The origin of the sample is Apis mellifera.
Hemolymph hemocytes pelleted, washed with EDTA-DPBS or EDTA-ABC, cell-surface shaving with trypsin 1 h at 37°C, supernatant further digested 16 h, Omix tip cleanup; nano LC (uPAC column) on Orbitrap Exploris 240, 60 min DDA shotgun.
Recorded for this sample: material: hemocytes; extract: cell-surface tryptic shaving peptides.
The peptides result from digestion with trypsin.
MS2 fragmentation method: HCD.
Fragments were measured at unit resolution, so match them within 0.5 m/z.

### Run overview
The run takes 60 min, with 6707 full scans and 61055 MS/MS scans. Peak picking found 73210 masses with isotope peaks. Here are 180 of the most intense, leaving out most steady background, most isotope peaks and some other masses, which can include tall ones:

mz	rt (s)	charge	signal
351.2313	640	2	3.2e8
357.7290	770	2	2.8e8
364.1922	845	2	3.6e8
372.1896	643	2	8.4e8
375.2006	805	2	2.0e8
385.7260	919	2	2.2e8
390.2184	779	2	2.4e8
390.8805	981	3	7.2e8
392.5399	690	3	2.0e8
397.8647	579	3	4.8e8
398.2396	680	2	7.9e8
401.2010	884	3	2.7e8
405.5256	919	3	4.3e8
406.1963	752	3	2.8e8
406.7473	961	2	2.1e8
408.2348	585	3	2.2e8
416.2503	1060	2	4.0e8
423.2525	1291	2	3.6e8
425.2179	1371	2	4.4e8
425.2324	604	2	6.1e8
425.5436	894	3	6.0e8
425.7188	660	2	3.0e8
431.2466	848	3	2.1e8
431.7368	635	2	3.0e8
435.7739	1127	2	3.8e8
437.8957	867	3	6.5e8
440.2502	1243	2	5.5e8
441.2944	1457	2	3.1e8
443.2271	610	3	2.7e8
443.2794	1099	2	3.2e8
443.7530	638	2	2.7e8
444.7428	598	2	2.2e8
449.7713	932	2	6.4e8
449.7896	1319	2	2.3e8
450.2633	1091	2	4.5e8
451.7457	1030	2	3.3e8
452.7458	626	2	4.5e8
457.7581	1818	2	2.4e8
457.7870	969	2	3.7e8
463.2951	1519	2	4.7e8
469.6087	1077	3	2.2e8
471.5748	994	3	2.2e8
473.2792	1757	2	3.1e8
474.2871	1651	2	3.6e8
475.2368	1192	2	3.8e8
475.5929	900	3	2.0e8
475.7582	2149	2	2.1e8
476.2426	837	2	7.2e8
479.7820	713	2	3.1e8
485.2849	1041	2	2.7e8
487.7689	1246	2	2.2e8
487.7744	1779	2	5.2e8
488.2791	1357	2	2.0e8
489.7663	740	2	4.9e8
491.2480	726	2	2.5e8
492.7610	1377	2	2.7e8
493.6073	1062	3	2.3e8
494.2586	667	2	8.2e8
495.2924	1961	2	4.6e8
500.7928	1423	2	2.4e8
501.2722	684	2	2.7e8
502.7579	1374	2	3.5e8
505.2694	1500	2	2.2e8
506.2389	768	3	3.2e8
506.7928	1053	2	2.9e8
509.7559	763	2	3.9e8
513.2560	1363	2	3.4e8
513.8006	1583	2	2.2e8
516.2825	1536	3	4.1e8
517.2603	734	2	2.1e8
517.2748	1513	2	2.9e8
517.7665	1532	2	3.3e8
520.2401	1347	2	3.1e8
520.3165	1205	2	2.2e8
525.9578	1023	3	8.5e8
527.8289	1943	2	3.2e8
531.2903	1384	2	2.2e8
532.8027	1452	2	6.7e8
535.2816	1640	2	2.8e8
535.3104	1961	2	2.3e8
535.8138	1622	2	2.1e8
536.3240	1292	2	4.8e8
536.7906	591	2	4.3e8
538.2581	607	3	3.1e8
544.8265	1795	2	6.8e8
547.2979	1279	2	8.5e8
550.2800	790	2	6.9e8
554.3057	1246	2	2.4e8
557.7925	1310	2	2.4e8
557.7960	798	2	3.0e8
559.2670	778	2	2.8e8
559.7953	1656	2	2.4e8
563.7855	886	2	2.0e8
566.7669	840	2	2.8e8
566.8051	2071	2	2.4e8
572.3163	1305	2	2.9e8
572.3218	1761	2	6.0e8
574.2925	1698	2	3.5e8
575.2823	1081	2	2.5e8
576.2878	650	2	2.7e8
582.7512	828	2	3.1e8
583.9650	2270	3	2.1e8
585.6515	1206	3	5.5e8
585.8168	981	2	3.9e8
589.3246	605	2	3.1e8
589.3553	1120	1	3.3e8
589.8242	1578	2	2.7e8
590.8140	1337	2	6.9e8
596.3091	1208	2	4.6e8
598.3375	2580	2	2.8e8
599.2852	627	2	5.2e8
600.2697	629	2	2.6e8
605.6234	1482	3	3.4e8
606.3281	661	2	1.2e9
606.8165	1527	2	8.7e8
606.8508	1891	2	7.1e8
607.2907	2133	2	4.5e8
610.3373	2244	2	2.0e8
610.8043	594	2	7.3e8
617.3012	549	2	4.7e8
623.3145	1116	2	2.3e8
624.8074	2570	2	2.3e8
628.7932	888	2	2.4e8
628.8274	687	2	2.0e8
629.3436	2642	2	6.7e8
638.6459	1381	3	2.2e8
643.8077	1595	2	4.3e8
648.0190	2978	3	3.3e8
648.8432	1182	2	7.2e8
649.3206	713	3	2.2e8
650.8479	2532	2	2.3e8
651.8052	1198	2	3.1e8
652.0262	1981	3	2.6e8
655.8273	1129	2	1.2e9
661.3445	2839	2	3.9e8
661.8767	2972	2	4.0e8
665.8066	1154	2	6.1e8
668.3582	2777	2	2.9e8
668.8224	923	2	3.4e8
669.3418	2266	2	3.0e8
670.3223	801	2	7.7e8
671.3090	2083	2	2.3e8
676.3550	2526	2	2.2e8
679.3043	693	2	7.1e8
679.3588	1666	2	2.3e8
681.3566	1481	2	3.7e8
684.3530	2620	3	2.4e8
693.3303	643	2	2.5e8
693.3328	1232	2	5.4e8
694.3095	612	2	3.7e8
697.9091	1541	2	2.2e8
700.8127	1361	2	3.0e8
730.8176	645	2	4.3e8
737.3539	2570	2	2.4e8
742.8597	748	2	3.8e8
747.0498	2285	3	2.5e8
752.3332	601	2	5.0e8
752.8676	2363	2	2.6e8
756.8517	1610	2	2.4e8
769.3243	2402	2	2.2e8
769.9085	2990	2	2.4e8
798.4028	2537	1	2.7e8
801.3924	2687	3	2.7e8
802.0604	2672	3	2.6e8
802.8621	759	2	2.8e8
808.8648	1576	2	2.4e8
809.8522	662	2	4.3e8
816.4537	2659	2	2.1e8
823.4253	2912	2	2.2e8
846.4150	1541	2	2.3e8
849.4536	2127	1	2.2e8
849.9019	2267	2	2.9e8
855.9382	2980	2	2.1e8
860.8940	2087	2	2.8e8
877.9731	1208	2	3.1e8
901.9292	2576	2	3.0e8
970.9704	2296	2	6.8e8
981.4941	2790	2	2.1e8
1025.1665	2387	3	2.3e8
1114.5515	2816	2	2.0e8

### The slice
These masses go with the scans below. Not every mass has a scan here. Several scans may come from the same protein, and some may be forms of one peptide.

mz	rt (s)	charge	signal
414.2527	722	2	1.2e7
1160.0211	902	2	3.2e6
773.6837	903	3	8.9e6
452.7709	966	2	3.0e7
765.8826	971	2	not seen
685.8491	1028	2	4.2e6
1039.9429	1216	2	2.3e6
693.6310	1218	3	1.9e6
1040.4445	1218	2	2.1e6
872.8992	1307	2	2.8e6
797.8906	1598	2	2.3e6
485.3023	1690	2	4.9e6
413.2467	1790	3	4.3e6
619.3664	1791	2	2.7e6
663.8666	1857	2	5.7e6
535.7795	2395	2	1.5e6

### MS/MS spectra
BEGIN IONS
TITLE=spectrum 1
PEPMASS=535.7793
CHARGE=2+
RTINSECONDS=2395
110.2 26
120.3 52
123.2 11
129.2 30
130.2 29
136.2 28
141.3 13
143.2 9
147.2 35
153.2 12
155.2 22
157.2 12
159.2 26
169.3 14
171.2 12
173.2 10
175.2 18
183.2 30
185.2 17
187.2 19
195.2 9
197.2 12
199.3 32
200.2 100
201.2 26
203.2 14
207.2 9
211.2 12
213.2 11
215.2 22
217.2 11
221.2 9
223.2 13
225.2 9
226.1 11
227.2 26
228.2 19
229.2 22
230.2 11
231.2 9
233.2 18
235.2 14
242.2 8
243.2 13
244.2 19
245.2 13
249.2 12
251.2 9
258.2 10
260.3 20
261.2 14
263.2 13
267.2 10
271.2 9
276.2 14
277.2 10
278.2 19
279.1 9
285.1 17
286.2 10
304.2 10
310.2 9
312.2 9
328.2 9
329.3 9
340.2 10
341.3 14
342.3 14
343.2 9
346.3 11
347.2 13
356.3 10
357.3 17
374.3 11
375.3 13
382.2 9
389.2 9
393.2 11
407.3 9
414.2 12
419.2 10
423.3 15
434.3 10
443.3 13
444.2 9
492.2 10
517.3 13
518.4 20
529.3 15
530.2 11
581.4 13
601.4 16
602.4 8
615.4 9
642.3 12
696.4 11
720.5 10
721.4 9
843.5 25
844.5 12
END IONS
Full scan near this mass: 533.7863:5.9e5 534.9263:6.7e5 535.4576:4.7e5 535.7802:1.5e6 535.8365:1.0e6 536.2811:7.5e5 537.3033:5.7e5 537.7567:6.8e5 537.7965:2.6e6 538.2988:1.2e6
Annotation: a2+ 200.2 | imm F 120.3 | y1+ 147.2 | y1-H2O+ 129.2 | y7+ 843.5 | y2+ 260.3 | b3-H2O+ 357.3 | b3+ 375.3 | y3+ or a3+ 347.2 | y5+ 581.4 | y7+ isotope 844.5 | b2-NH3+ 211.2 | y6+ 696.4 | y4+ 434.3
Peptide: NIFDFSSIK 99%
From: phosphoglucomutase (alpha-D-glucose-1,6-bisphosphate-dependent) (411897, A0A7M7TF99)

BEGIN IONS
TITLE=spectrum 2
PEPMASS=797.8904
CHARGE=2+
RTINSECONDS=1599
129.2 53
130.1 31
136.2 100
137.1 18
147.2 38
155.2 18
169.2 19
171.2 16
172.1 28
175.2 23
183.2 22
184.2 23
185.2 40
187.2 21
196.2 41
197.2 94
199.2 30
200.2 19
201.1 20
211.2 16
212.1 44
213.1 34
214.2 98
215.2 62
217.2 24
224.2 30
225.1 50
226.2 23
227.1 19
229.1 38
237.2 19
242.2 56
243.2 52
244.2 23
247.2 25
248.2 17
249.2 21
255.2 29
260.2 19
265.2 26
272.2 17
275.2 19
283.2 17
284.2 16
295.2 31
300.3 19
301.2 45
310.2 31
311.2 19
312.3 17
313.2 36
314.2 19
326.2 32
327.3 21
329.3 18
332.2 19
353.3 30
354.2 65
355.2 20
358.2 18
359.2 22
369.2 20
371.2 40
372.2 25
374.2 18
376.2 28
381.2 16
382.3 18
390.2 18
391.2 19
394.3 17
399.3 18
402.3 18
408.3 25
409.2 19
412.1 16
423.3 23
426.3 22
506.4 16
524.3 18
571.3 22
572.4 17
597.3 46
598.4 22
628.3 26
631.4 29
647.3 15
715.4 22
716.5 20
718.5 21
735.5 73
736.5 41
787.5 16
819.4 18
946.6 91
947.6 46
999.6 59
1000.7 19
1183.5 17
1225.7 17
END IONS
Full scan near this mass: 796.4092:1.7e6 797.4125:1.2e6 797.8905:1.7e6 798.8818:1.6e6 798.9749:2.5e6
Annotation: imm Y 136.2 | a2+ 214.2 | y8+ 946.6 | y6+ 735.5 | b3-NH3+ 354.2 | b2+ 242.2 | y1-H2O+ 129.2 | b2-NH3+ 225.1 | y8+ isotope 947.6 | y6+ isotope 736.5 | b3+ 371.2 | y1+ 147.2 | y2+ 310.2 | b2-H2O+ 224.2 | b3-H2O+ 353.3 | b5-H2O+ 631.4 | y3+ 423.3 | b3-NH3+ isotope 355.2 | y4+ 524.3 | y4-H2O+ or a4+ 506.4
Peptide: QLEYDPNPNTLYK 99%
From: Eukaryotic translation initiation factor 4 gamma 2 (LOC411154, A0A7M7L7W3)

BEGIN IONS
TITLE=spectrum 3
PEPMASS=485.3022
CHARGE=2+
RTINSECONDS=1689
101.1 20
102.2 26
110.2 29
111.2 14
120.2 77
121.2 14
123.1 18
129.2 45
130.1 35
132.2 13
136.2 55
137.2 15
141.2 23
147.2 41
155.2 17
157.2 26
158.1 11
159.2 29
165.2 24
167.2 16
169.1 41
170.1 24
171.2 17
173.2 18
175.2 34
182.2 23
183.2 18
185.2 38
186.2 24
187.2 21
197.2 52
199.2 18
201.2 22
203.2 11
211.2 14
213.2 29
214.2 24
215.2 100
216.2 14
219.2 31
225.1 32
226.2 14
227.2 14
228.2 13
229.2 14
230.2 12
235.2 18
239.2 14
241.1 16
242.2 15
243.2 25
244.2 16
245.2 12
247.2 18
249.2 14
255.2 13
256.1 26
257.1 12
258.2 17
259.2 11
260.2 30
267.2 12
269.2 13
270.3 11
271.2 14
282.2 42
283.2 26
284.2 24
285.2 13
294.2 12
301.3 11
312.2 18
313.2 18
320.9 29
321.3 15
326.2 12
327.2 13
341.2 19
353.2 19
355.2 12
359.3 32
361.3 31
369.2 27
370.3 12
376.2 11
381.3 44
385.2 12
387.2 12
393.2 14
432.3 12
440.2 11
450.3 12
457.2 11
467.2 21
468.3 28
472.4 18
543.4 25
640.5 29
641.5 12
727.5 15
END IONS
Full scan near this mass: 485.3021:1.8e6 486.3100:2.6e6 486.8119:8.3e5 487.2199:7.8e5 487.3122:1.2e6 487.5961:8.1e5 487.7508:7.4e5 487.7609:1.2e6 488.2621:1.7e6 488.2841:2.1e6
Annotation: a2+ 215.2 | y1-H2O+ 129.2 | y1+ 147.2 | b2-H2O+ 225.1 | y3+ 359.3 | y2+ 260.2 | y6+ 640.5 | a1+ 102.2 | b2+ 243.2 | y5+ 543.4 | y4+ 472.4 | b3-H2O+ 312.2 | y7+ 727.5 | y6+ isotope 641.5
Peptide: ELSPAIVIK 99%
From: Eukaryotic translation initiation factor 4 gamma 2 (LOC411154, A0A7M7L7W3)

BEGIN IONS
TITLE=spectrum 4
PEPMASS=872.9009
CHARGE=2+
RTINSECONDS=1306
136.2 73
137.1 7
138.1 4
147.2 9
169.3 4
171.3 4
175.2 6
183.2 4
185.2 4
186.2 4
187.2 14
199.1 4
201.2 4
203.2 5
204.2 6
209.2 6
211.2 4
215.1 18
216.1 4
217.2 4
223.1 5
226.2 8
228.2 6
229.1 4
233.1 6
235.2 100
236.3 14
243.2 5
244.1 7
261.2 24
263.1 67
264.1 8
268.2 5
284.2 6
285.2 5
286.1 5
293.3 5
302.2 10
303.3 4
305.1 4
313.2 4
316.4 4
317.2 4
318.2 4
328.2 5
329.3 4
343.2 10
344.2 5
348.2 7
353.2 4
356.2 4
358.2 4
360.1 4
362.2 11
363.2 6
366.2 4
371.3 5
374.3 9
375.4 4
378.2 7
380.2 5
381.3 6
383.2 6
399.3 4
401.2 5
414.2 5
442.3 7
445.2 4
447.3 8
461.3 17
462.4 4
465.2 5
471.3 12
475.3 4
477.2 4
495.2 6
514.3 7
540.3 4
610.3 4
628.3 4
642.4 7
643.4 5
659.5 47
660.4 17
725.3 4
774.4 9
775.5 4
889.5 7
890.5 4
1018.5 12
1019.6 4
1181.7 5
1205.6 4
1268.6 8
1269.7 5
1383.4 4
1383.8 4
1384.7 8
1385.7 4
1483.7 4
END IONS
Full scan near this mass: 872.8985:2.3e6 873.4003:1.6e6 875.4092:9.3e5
Annotation: a2+ 235.2 | imm Y 136.2 | b2+ 263.1 | y6+ 659.5 | y2+ 261.2 | y6+ isotope 660.4 | y4+ 461.3 | y9+ 1018.5 | b3+ 362.2 | y3+ 374.3 | y7+ 774.4 | y1+ 147.2 | y11+ 1268.6 | y2-NH3+ 244.1 | y6-NH3+ 642.4 | y8+ 889.5 | y11+ isotope 1269.7 | y2-H2O+ 243.2 | y10+ 1181.7 | b4+ 477.2 | y9+ isotope 1019.6 | y8+ isotope 890.5 | y4+ isotope 462.4 | y7+ isotope 775.5 | y8++ 445.2
Peptide: VYVDSYEDDPTSLNK 99%
From: phosphoglucomutase (alpha-D-glucose-1,6-bisphosphate-dependent) (411897, A0A7M7TF99)

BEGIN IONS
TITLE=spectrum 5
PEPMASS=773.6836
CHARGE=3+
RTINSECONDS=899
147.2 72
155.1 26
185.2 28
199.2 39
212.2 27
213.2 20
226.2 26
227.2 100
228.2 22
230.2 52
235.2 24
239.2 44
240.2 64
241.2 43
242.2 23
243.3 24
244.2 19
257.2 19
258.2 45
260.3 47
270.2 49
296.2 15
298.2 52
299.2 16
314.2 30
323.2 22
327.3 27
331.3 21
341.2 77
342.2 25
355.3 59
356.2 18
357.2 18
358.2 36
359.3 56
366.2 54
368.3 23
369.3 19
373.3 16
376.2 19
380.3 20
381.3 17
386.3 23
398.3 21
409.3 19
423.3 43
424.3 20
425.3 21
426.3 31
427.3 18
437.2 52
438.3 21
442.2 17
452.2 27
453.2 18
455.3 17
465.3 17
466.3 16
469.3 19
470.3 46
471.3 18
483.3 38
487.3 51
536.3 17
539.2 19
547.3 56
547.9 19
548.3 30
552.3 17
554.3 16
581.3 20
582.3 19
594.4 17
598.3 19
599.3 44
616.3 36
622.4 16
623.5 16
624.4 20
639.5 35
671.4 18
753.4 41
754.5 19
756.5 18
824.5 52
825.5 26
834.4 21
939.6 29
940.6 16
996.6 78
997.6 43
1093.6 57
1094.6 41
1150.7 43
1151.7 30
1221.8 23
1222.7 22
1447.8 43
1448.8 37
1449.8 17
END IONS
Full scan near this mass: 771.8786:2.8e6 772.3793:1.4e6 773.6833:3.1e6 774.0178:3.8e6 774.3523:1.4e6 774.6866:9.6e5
Annotation: b2-H2O+ 227.2 | y9+ 996.6 | b3-H2O+ 341.2 | y1+ 147.2 | y10+ 1093.6 | b3+ 359.3 | y10++ 547.3 | y7+ 824.5 | b4+ 487.3 | y2+ 260.3 | b4-NH3+ or y8++ 470.3 | b5-NH3+ 599.3 | y14+ 1447.8 | y3+ 423.3 | y9+ isotope 997.6 | y11+ 1150.7 | y6+ 753.4 | y10+ isotope 1094.6 | y14+ isotope 1448.8 | b5+ 616.3 | y5+ 639.5 | y11+ isotope 1151.7 | y8+ 939.6 | y3++ 212.2 | y7+ isotope 825.5 | y2-NH3+ 243.3 | y12+ 1221.8 | y12+ isotope 1222.7 | a3+ 331.3 | b5-H2O+ 598.3 | b4-H2O+ 469.3 | y6+ isotope 754.5 | y4+ 552.3 | y8+ isotope 940.6 | y5-NH3+ 622.4
Peptide: [+42.0106]-SDNQEQKPEAGPGDANSEYIK 99%
From: Small ubiquitin-related modifier (409308, A0A7M7TF00)

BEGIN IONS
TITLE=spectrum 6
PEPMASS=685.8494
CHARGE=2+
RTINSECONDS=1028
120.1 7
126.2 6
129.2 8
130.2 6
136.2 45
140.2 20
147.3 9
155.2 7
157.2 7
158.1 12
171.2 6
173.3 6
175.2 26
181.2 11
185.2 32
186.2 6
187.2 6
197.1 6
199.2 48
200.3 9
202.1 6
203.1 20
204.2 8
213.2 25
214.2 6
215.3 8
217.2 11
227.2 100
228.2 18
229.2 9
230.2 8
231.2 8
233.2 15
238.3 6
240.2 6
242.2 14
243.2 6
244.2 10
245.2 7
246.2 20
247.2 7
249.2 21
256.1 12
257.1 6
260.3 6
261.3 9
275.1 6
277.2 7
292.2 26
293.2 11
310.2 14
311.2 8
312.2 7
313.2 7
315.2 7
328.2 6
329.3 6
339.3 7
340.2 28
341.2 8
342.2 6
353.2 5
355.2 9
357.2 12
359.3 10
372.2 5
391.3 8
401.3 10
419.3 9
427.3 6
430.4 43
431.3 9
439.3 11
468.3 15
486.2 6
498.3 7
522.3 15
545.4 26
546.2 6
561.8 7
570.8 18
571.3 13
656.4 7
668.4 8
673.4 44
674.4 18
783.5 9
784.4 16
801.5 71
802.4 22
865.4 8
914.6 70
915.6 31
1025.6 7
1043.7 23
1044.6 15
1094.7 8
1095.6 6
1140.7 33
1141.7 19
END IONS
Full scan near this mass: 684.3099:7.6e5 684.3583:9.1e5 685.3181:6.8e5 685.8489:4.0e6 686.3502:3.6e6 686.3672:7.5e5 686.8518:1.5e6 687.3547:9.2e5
Annotation: y7+ 801.5 | y8+ 914.6 | y6+ 673.4 | y4+ 430.4 | y10+ 1140.7 | y8+ isotope 915.6 | y1+ 175.2 | y5+ 545.4 | b2-H2O+ 213.2 | y9+ 1043.7 | y7+ isotope 802.4 | a2+ 203.1 | y2+ 246.2 | y10+ isotope 1141.7 | y10++ 570.8 | y6+ isotope 674.4 | y9++ 522.3 | y9+ isotope 1044.6 | b3-H2O+ 310.2 | y1-NH3+ 158.1 | b4-H2O+ 439.3 | y3+ 359.3 | y7++ 401.3 | y7-H2O+ 783.5 | y4+ isotope 431.3 | y9-H2O+ 1025.6 | y1-H2O+ 157.2 | y6-NH3+ 656.4 | y5+ isotope 546.2 | b3+ 328.2
Peptide: ETPELQQDAIAR 99%
From: Alpha-tocopherol transfer protein isoform X1 (408361, A0A7M7GTT6)

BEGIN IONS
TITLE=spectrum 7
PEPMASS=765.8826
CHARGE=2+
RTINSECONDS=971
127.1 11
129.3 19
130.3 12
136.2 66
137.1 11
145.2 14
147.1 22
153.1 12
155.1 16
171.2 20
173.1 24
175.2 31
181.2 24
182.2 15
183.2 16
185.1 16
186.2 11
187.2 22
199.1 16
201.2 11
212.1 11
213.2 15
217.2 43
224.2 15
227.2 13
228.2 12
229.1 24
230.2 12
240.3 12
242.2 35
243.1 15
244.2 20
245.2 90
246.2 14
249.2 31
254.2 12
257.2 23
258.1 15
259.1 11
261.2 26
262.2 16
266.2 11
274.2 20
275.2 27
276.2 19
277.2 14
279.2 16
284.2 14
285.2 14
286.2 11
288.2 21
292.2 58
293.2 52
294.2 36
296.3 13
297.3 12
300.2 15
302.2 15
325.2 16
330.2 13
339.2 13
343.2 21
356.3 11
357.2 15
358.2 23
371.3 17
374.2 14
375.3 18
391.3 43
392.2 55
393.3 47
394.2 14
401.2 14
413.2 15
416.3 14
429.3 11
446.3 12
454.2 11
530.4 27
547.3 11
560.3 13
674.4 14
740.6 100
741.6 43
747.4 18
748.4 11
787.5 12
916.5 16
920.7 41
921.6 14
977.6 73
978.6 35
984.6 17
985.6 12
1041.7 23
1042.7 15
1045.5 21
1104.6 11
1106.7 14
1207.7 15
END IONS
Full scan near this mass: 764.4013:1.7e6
Annotation: y6+ 740.6 | y6+ isotope 741.6 | b3-H2O+ 242.2 | y1+ 175.2 | y4+ 530.4 | b2+ 173.1 | y9+ 1041.7 | b4-H2O+ 343.2 | y2+ 288.2 | y8+ 984.6 | b2-H2O+ 155.1 | y9+ isotope 1042.7 | y3+ 416.3 | a2+ 145.2 | y8+ isotope 985.6 | b6+ 547.3
Peptide: ATSTEGPM[+15.9949]PINQIR 90%
From: Eukaryotic translation initiation factor 4 gamma 2 (LOC411154, A0A7M7L7W3)

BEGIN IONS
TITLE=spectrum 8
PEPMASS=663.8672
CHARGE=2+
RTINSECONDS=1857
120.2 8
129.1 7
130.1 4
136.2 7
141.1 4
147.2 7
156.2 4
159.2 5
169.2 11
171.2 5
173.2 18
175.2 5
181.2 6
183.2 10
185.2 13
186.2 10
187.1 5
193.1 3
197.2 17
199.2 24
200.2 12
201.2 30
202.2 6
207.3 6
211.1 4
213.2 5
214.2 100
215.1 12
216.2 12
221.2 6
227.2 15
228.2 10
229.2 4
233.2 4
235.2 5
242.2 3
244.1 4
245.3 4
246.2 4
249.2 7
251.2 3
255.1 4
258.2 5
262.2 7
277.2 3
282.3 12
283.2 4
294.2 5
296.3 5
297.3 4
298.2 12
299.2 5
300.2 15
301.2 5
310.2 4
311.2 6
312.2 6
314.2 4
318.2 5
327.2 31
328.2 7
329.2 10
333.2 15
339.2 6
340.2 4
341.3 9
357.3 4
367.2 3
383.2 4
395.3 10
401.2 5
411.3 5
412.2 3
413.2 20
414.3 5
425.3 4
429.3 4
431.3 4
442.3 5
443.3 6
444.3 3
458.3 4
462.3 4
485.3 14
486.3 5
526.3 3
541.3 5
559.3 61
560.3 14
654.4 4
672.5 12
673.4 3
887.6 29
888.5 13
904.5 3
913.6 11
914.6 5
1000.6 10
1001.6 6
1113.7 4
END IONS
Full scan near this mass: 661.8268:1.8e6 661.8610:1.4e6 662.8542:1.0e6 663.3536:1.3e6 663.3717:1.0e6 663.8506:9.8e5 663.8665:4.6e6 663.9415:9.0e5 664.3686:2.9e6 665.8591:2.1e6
Annotation: b2+ 214.2 | y5+ 559.3 | b3+ 327.2 | y8+ 887.6 | b2-NH3+ 197.2 | y3+ 333.2 | y5+ isotope 560.3 | y8+ isotope 888.5 | y6+ 672.5 | y9+ 1000.6 | y1+ 147.2 | y2+ 262.2 | y9+ isotope 1001.6 | y5-H2O+ 541.3 | y2-NH3+ 245.3 | y10+ 1113.7 | y2-H2O+ 244.1 | b3-NH3+ 310.2 | y4+ 462.3 | y6+ isotope 673.4
Peptide: VNLISQLPEADK 99%
From: Eukaryotic translation initiation factor 4 gamma 2 (LOC411154, A0A7M7L7W3)

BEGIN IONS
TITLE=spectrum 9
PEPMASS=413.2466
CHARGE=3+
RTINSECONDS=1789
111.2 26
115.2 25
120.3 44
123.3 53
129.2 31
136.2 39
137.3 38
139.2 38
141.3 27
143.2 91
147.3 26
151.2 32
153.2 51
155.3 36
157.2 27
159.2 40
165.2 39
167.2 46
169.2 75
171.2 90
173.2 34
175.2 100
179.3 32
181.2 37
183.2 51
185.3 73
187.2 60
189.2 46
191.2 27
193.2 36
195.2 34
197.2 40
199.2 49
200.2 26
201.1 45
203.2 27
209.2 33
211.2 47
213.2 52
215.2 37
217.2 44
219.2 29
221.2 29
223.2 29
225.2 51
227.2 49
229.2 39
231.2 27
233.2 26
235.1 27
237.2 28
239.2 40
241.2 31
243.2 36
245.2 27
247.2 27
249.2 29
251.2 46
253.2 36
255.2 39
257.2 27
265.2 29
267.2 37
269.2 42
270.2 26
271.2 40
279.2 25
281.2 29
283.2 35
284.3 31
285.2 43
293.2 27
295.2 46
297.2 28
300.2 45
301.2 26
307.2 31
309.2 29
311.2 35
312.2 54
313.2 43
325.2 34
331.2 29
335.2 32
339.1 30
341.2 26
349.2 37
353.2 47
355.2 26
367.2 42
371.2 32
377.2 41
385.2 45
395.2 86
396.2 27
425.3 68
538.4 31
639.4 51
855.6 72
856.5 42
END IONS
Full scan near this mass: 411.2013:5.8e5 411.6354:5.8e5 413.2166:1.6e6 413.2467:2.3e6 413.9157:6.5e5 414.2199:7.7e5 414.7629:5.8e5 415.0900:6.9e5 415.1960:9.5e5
Annotation: y1+ 175.2 | a2+ 143.2 | b2+ 171.2 | y7+ 855.6 | y3+ 425.3 | y2+ 312.2 | y5+ 639.4 | b6++ 300.2 | y7+ isotope 856.5 | y4+ 538.4 | y6+++ 257.2
Peptide: LGIVSETILHR 99%
From: Eukaryotic translation initiation factor 4 gamma 2 (LOC411154, A0A7M7L7W3)

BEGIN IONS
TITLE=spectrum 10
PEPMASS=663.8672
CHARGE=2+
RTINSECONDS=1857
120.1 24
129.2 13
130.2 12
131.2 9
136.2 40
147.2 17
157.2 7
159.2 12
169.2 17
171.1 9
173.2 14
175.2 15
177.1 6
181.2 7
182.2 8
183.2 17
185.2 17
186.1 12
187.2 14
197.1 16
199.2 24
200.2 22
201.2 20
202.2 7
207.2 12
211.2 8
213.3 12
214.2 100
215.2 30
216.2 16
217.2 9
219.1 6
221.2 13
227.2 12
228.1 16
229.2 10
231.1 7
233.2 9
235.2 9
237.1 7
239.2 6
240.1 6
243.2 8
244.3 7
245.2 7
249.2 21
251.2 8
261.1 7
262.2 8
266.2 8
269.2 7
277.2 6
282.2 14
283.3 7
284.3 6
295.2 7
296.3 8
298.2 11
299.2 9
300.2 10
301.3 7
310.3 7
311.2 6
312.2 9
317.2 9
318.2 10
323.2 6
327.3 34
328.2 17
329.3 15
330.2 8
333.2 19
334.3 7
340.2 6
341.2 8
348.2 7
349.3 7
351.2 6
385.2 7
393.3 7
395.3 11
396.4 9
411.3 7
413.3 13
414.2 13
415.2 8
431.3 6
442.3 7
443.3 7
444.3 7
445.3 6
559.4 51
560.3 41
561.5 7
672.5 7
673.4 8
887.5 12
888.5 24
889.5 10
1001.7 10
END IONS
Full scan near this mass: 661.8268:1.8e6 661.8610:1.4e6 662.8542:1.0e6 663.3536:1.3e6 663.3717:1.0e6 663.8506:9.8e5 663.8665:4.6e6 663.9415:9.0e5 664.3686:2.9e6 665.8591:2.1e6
The same precursor as scan 8 and at about the same time. Shared peaks include that scan's b2+, b3+, y1+, y2+, y3+, y5+, y6+ and y8+.
Annotation: b2+ 214.2 | y5+ 559.4 | b3+ 327.3 | y3+ 333.2 | y1+ 147.2 | b2-NH3+ 197.1 | y8+ 887.5 | y2+ 262.2 | y6+ 672.5 | b3-NH3+ 310.3
Peptide: VNLISQLPEADK 99%
From: Eukaryotic translation initiation factor 4 gamma 2 (LOC411154, A0A7M7L7W3)

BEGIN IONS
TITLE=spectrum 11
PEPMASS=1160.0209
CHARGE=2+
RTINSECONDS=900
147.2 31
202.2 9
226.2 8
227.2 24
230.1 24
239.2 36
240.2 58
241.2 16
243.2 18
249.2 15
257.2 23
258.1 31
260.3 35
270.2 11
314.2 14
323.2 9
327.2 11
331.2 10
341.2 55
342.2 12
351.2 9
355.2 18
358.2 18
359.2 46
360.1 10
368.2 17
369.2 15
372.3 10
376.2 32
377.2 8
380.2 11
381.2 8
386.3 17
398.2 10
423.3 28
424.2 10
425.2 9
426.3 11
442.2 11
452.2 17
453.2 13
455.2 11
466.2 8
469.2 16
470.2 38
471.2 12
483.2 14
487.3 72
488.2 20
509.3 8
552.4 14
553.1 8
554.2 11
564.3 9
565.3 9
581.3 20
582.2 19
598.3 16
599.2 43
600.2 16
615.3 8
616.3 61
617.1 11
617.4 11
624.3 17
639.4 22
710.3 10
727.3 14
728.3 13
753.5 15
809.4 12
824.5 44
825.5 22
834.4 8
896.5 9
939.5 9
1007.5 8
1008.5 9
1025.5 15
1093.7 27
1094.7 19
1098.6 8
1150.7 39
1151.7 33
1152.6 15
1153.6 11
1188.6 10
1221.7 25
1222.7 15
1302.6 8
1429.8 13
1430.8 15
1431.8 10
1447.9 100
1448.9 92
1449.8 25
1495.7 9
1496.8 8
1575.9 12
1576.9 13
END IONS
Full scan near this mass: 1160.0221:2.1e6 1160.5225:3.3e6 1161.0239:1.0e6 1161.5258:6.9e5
Same neutral mass as scan 5, at another charge and at about the same time. Recurring here: scan 5's y5+, y6+, y7+, y8+, y10+, y11+, y12+ and y14+.
Annotation: y14+ 1447.9 | y14+ isotope 1448.9 | b4+ 487.3 | b5+ 616.3 | b3-H2O+ 341.2 | b3+ 359.2 | y7+ 824.5 | b5-NH3+ 599.2 | y11+ 1150.7 | b4-NH3+ 470.2 | y2+ 260.3 | y11+ isotope 1151.7 | y1+ 147.2 | y3+ 423.3 | y10+ 1093.7 | y12+ 1221.7 | b2-H2O+ 227.2 | y7+ isotope 825.5 | y5+ 639.4 | b4+ isotope 488.2 | y10+ isotope 1094.7 | y2-NH3+ 243.2 | b4-H2O+ 469.2 | b5-NH3+ isotope 600.2 | b5-H2O+ 598.3 | y12+ isotope 1222.7 | y6+ 753.5 | y4+ 552.4 | b6-NH3+ 727.3 | y14-H2O+ 1429.8 | y15+ isotope 1576.9 | y15+ 1575.9 | b4-NH3+ isotope 471.2 | a3+ 331.2 | y3+ isotope 424.2 | b3+ isotope 360.1 | b14+ 1495.7 | y8+ 939.5 | b14+ isotope 1496.8 | b9+ 1098.6
Peptide: [+42.0106]-SDNQEQKPEAGPGDANSEYIK 99%
From: Small ubiquitin-related modifier (409308, A0A7M7TF00)

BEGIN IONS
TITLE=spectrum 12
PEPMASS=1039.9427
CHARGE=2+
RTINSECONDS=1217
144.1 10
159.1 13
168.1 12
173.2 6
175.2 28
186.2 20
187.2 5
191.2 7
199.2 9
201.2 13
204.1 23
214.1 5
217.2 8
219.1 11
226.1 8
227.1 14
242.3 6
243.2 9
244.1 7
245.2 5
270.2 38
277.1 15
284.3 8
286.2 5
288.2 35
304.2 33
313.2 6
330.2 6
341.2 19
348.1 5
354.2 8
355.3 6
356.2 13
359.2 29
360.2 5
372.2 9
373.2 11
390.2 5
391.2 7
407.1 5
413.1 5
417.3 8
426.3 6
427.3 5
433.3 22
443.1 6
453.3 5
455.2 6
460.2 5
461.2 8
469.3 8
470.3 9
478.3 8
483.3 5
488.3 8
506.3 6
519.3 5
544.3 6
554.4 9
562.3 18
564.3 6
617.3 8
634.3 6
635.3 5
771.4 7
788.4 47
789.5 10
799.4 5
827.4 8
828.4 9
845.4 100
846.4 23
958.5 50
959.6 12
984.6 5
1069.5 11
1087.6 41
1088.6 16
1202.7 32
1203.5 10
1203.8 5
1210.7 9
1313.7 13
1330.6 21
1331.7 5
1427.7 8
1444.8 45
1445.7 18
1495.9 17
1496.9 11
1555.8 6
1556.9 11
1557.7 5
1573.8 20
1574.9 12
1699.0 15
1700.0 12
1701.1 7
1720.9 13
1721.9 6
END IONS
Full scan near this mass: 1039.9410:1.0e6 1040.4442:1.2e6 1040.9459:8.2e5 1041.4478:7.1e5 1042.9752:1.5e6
Annotation: y7+ 845.4 | y8+ 958.5 | y6+ 788.4 | y12+ 1444.8 | y9+ 1087.6 | b3-H2O+ 270.2 | b3+ 288.2 | y2+ 304.2 | y10+ 1202.7 | b4+ 359.2 | y1+ 175.2 | y7+ isotope 846.4 | y3+ 433.3 | y11+ 1330.6 | y13+ 1573.8 | b4-H2O+ 341.2 | y12+ isotope 1445.7 | y4+ 562.3 | y9+ isotope 1088.6 | y14+ 1720.9 | b2+ 159.1 | y11-NH3+ 1313.7 | y8+ isotope 959.6 | y13+ isotope 1574.9 | y9-H2O+ 1069.5 | y6+ isotope 789.5 | y10+ isotope 1203.5 | y7-NH3+ 828.4 | b6-H2O+ 617.3 | y12-NH3+ 1427.7 | b5-H2O+ 488.3 | a5+ 478.3 | y7-H2O+ 827.4 | y6-NH3+ 771.4 | b5+ 506.3 | y13-H2O+ 1555.8 | y14+ isotope 1721.9 | b4+ isotope 360.2 | y2-H2O+ 286.2 | y11+ isotope 1331.7
Peptide: ASEAFENQDELGPEEEER 99%
From: Eukaryotic translation initiation factor 4 gamma 2 (LOC411154, A0A7M7L7W3)

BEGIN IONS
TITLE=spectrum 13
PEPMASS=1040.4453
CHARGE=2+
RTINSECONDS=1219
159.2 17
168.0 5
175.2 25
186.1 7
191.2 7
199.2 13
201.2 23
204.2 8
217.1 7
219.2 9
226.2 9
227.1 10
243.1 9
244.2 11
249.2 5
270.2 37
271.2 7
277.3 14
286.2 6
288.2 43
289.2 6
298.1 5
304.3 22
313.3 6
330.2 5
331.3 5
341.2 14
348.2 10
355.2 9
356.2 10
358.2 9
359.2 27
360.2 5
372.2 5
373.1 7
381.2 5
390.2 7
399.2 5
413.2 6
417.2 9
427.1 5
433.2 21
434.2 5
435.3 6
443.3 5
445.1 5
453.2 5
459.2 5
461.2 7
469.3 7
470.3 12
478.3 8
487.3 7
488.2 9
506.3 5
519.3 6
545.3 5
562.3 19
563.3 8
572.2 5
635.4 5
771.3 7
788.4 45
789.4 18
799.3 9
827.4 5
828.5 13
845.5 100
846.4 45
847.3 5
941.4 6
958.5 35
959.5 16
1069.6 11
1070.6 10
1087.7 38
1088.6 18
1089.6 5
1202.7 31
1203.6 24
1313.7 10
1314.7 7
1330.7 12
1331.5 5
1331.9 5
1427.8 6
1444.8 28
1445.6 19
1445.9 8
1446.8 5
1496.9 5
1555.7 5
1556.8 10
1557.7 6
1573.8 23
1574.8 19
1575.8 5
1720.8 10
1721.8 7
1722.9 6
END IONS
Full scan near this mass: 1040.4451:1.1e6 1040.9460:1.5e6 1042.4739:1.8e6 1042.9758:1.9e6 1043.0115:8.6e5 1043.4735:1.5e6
Annotation: y7+ 845.5 | y7+ isotope 846.4 | y6+ 788.4 | b3+ 288.2 | y9+ 1087.7 | b3-H2O+ 270.2 | y8+ 958.5 | y10+ 1202.7 | y12+ 1444.8 | b4+ 359.2 | y1+ 175.2 | y10+ isotope 1203.6 | y13+ 1573.8 | y2+ 304.3 | y3+ 433.2 | y4+ 562.3 | y13+ isotope 1574.8 | y12+ isotope 1445.6 | y6+ isotope 789.4 | y9+ isotope 1088.6 | b2+ 159.2 | y8+ isotope 959.5 | b4-H2O+ 341.2 | y7-NH3+ 828.5 | y11+ 1330.7 | y9-H2O+ 1069.6 | y14+ 1720.8 | y11-NH3+ 1313.7 | y13-NH3+ 1556.8 | b5-H2O+ 488.2 | a5+ 478.3 | y4+ isotope 563.3 | y14+ isotope 1721.8 | y11-NH3+ isotope 1314.7 | y2-H2O+ 286.2 | y13-NH3+ isotope 1557.7 | y8-NH3+ 941.4 | y3+ isotope 434.2 | y13-H2O+ 1555.7 | y7-H2O+ 827.4 | b6+ 635.4 | b4+ isotope 360.2 | b5+ 506.3 | y4-NH3+ 545.3
Peptide: ASEAFENQDELGPEEEER via the M+1 peak 99%
From: Eukaryotic translation initiation factor 4 gamma 2 (LOC411154, A0A7M7L7W3)

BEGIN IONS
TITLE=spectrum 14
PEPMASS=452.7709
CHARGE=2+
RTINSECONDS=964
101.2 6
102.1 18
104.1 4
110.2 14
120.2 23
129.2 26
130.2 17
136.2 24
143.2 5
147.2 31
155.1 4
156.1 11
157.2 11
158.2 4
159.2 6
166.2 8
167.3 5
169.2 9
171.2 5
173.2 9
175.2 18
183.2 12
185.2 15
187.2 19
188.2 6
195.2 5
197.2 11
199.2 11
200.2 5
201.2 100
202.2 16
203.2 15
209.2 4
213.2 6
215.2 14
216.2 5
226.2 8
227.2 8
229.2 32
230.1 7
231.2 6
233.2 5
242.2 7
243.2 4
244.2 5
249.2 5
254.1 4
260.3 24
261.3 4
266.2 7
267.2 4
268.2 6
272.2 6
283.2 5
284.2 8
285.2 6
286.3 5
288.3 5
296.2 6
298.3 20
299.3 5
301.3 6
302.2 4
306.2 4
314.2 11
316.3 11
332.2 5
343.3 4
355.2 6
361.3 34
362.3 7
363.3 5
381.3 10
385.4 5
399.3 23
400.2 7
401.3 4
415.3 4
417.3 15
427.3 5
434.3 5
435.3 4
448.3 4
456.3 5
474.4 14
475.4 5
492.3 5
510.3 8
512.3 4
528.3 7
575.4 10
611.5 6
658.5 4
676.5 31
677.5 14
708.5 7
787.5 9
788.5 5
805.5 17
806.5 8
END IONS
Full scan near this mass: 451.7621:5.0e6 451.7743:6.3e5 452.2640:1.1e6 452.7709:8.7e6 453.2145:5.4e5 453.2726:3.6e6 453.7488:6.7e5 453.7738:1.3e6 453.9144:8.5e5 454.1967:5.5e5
Annotation: none made
Peptide: not identified

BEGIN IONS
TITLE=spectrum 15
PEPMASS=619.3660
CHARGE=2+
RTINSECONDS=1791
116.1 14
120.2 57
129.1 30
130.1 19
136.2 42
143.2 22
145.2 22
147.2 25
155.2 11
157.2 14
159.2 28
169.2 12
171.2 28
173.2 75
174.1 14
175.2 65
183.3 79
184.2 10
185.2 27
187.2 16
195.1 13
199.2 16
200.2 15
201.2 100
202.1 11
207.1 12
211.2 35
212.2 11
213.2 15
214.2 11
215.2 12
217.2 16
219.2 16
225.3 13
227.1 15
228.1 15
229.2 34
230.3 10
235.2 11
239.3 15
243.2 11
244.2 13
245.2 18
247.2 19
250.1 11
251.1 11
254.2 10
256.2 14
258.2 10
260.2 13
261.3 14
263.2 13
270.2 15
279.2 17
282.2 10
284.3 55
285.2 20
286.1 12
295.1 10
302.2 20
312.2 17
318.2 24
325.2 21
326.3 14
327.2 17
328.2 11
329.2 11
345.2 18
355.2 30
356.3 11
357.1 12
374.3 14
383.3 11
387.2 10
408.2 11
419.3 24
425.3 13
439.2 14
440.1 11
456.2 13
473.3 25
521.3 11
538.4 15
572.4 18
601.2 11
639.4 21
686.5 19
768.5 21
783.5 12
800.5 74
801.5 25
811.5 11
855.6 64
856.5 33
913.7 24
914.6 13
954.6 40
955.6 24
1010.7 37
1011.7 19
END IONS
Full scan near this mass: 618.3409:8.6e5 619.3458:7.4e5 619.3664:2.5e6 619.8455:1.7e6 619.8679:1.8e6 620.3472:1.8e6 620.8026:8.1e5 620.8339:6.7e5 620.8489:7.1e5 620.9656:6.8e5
The same neutral mass as scan 9, at another charge and at about the same time. Recurring here: scan 9's b2+, y1+, y2+, y3+, y4+, y5+ and y7+.
Annotation: y1+ 175.2 | y7+ 855.6 | b3+ 284.3 | y8+ 954.6 | y7+ isotope 856.5 | b2+ 171.2 | y8+ isotope 955.6 | a2+ 143.2 | y6+ 768.5 | y5+ 639.4 | y2+ 312.2 | y4+ 538.4 | y1-H2O+ 157.2 | a3+ 256.2 | y3+ 425.3 | b4+ 383.3
Peptide: LGIVSETILHR 99%
From: Eukaryotic translation initiation factor 4 gamma 2 (LOC411154, A0A7M7L7W3)

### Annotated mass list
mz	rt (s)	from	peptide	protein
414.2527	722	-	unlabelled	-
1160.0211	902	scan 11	[+42.0106]-SDNQEQKPEAGPGDANSEYIK	Small ubiquitin-related modifier (A0A7M7TF00)
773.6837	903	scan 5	[+42.0106]-SDNQEQKPEAGPGDANSEYIK	Small ubiquitin-related modifier (A0A7M7TF00)
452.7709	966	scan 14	unlabelled	-
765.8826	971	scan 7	ATSTEGPM[+15.9949]PINQIR	Eukaryotic translation initiation factor 4 gamma 2 (A0A7M7L7W3)
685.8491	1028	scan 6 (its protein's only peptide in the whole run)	ETPELQQDAIAR	Alpha-tocopherol transfer protein isoform X1 (A0A7M7GTT6) (rests on one peptide)
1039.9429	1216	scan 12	ASEAFENQDELGPEEEER	Eukaryotic translation initiation factor 4 gamma 2 (A0A7M7L7W3)
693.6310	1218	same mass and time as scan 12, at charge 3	ASEAFENQDELGPEEEER	Eukaryotic translation initiation factor 4 gamma 2 (A0A7M7L7W3)
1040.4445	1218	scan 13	ASEAFENQDELGPEEEER via the M+1 peak	Eukaryotic translation initiation factor 4 gamma 2 (A0A7M7L7W3)
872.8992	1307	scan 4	VYVDSYEDDPTSLNK	phosphoglucomutase (alpha-D-glucose-1,6-bisphosphate-dependent) (A0A7M7TF99)
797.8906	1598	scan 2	QLEYDPNPNTLYK	Eukaryotic translation initiation factor 4 gamma 2 (A0A7M7L7W3)
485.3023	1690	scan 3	ELSPAIVIK	Eukaryotic translation initiation factor 4 gamma 2 (A0A7M7L7W3)
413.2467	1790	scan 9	LGIVSETILHR	Eukaryotic translation initiation factor 4 gamma 2 (A0A7M7L7W3)
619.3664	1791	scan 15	LGIVSETILHR	Eukaryotic translation initiation factor 4 gamma 2 (A0A7M7L7W3)
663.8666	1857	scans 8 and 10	VNLISQLPEADK	Eukaryotic translation initiation factor 4 gamma 2 (A0A7M7L7W3)
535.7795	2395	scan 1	NIFDFSSIK	phosphoglucomutase (alpha-D-glucose-1,6-bisphosphate-dependent) (A0A7M7TF99)

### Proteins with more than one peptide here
- Scans 1 and 4: 2 peptides of phosphoglucomutase (alpha-D-glucose-1,6-bisphosphate-dependent) (411897, A0A7M7TF99). These scans cover residues 200-208 and 517-531 of its 563 residues.
- Scans 2, 3, 7, 8, 9, 10, 12, 13 and 15: 6 peptides of Eukaryotic translation initiation factor 4 gamma 2 (LOC411154, A0A7M7L7W3). These scans cover residues 139-156, 177-187, 272-285, 464-472, 650-661 and 691-703 of its 869 residues.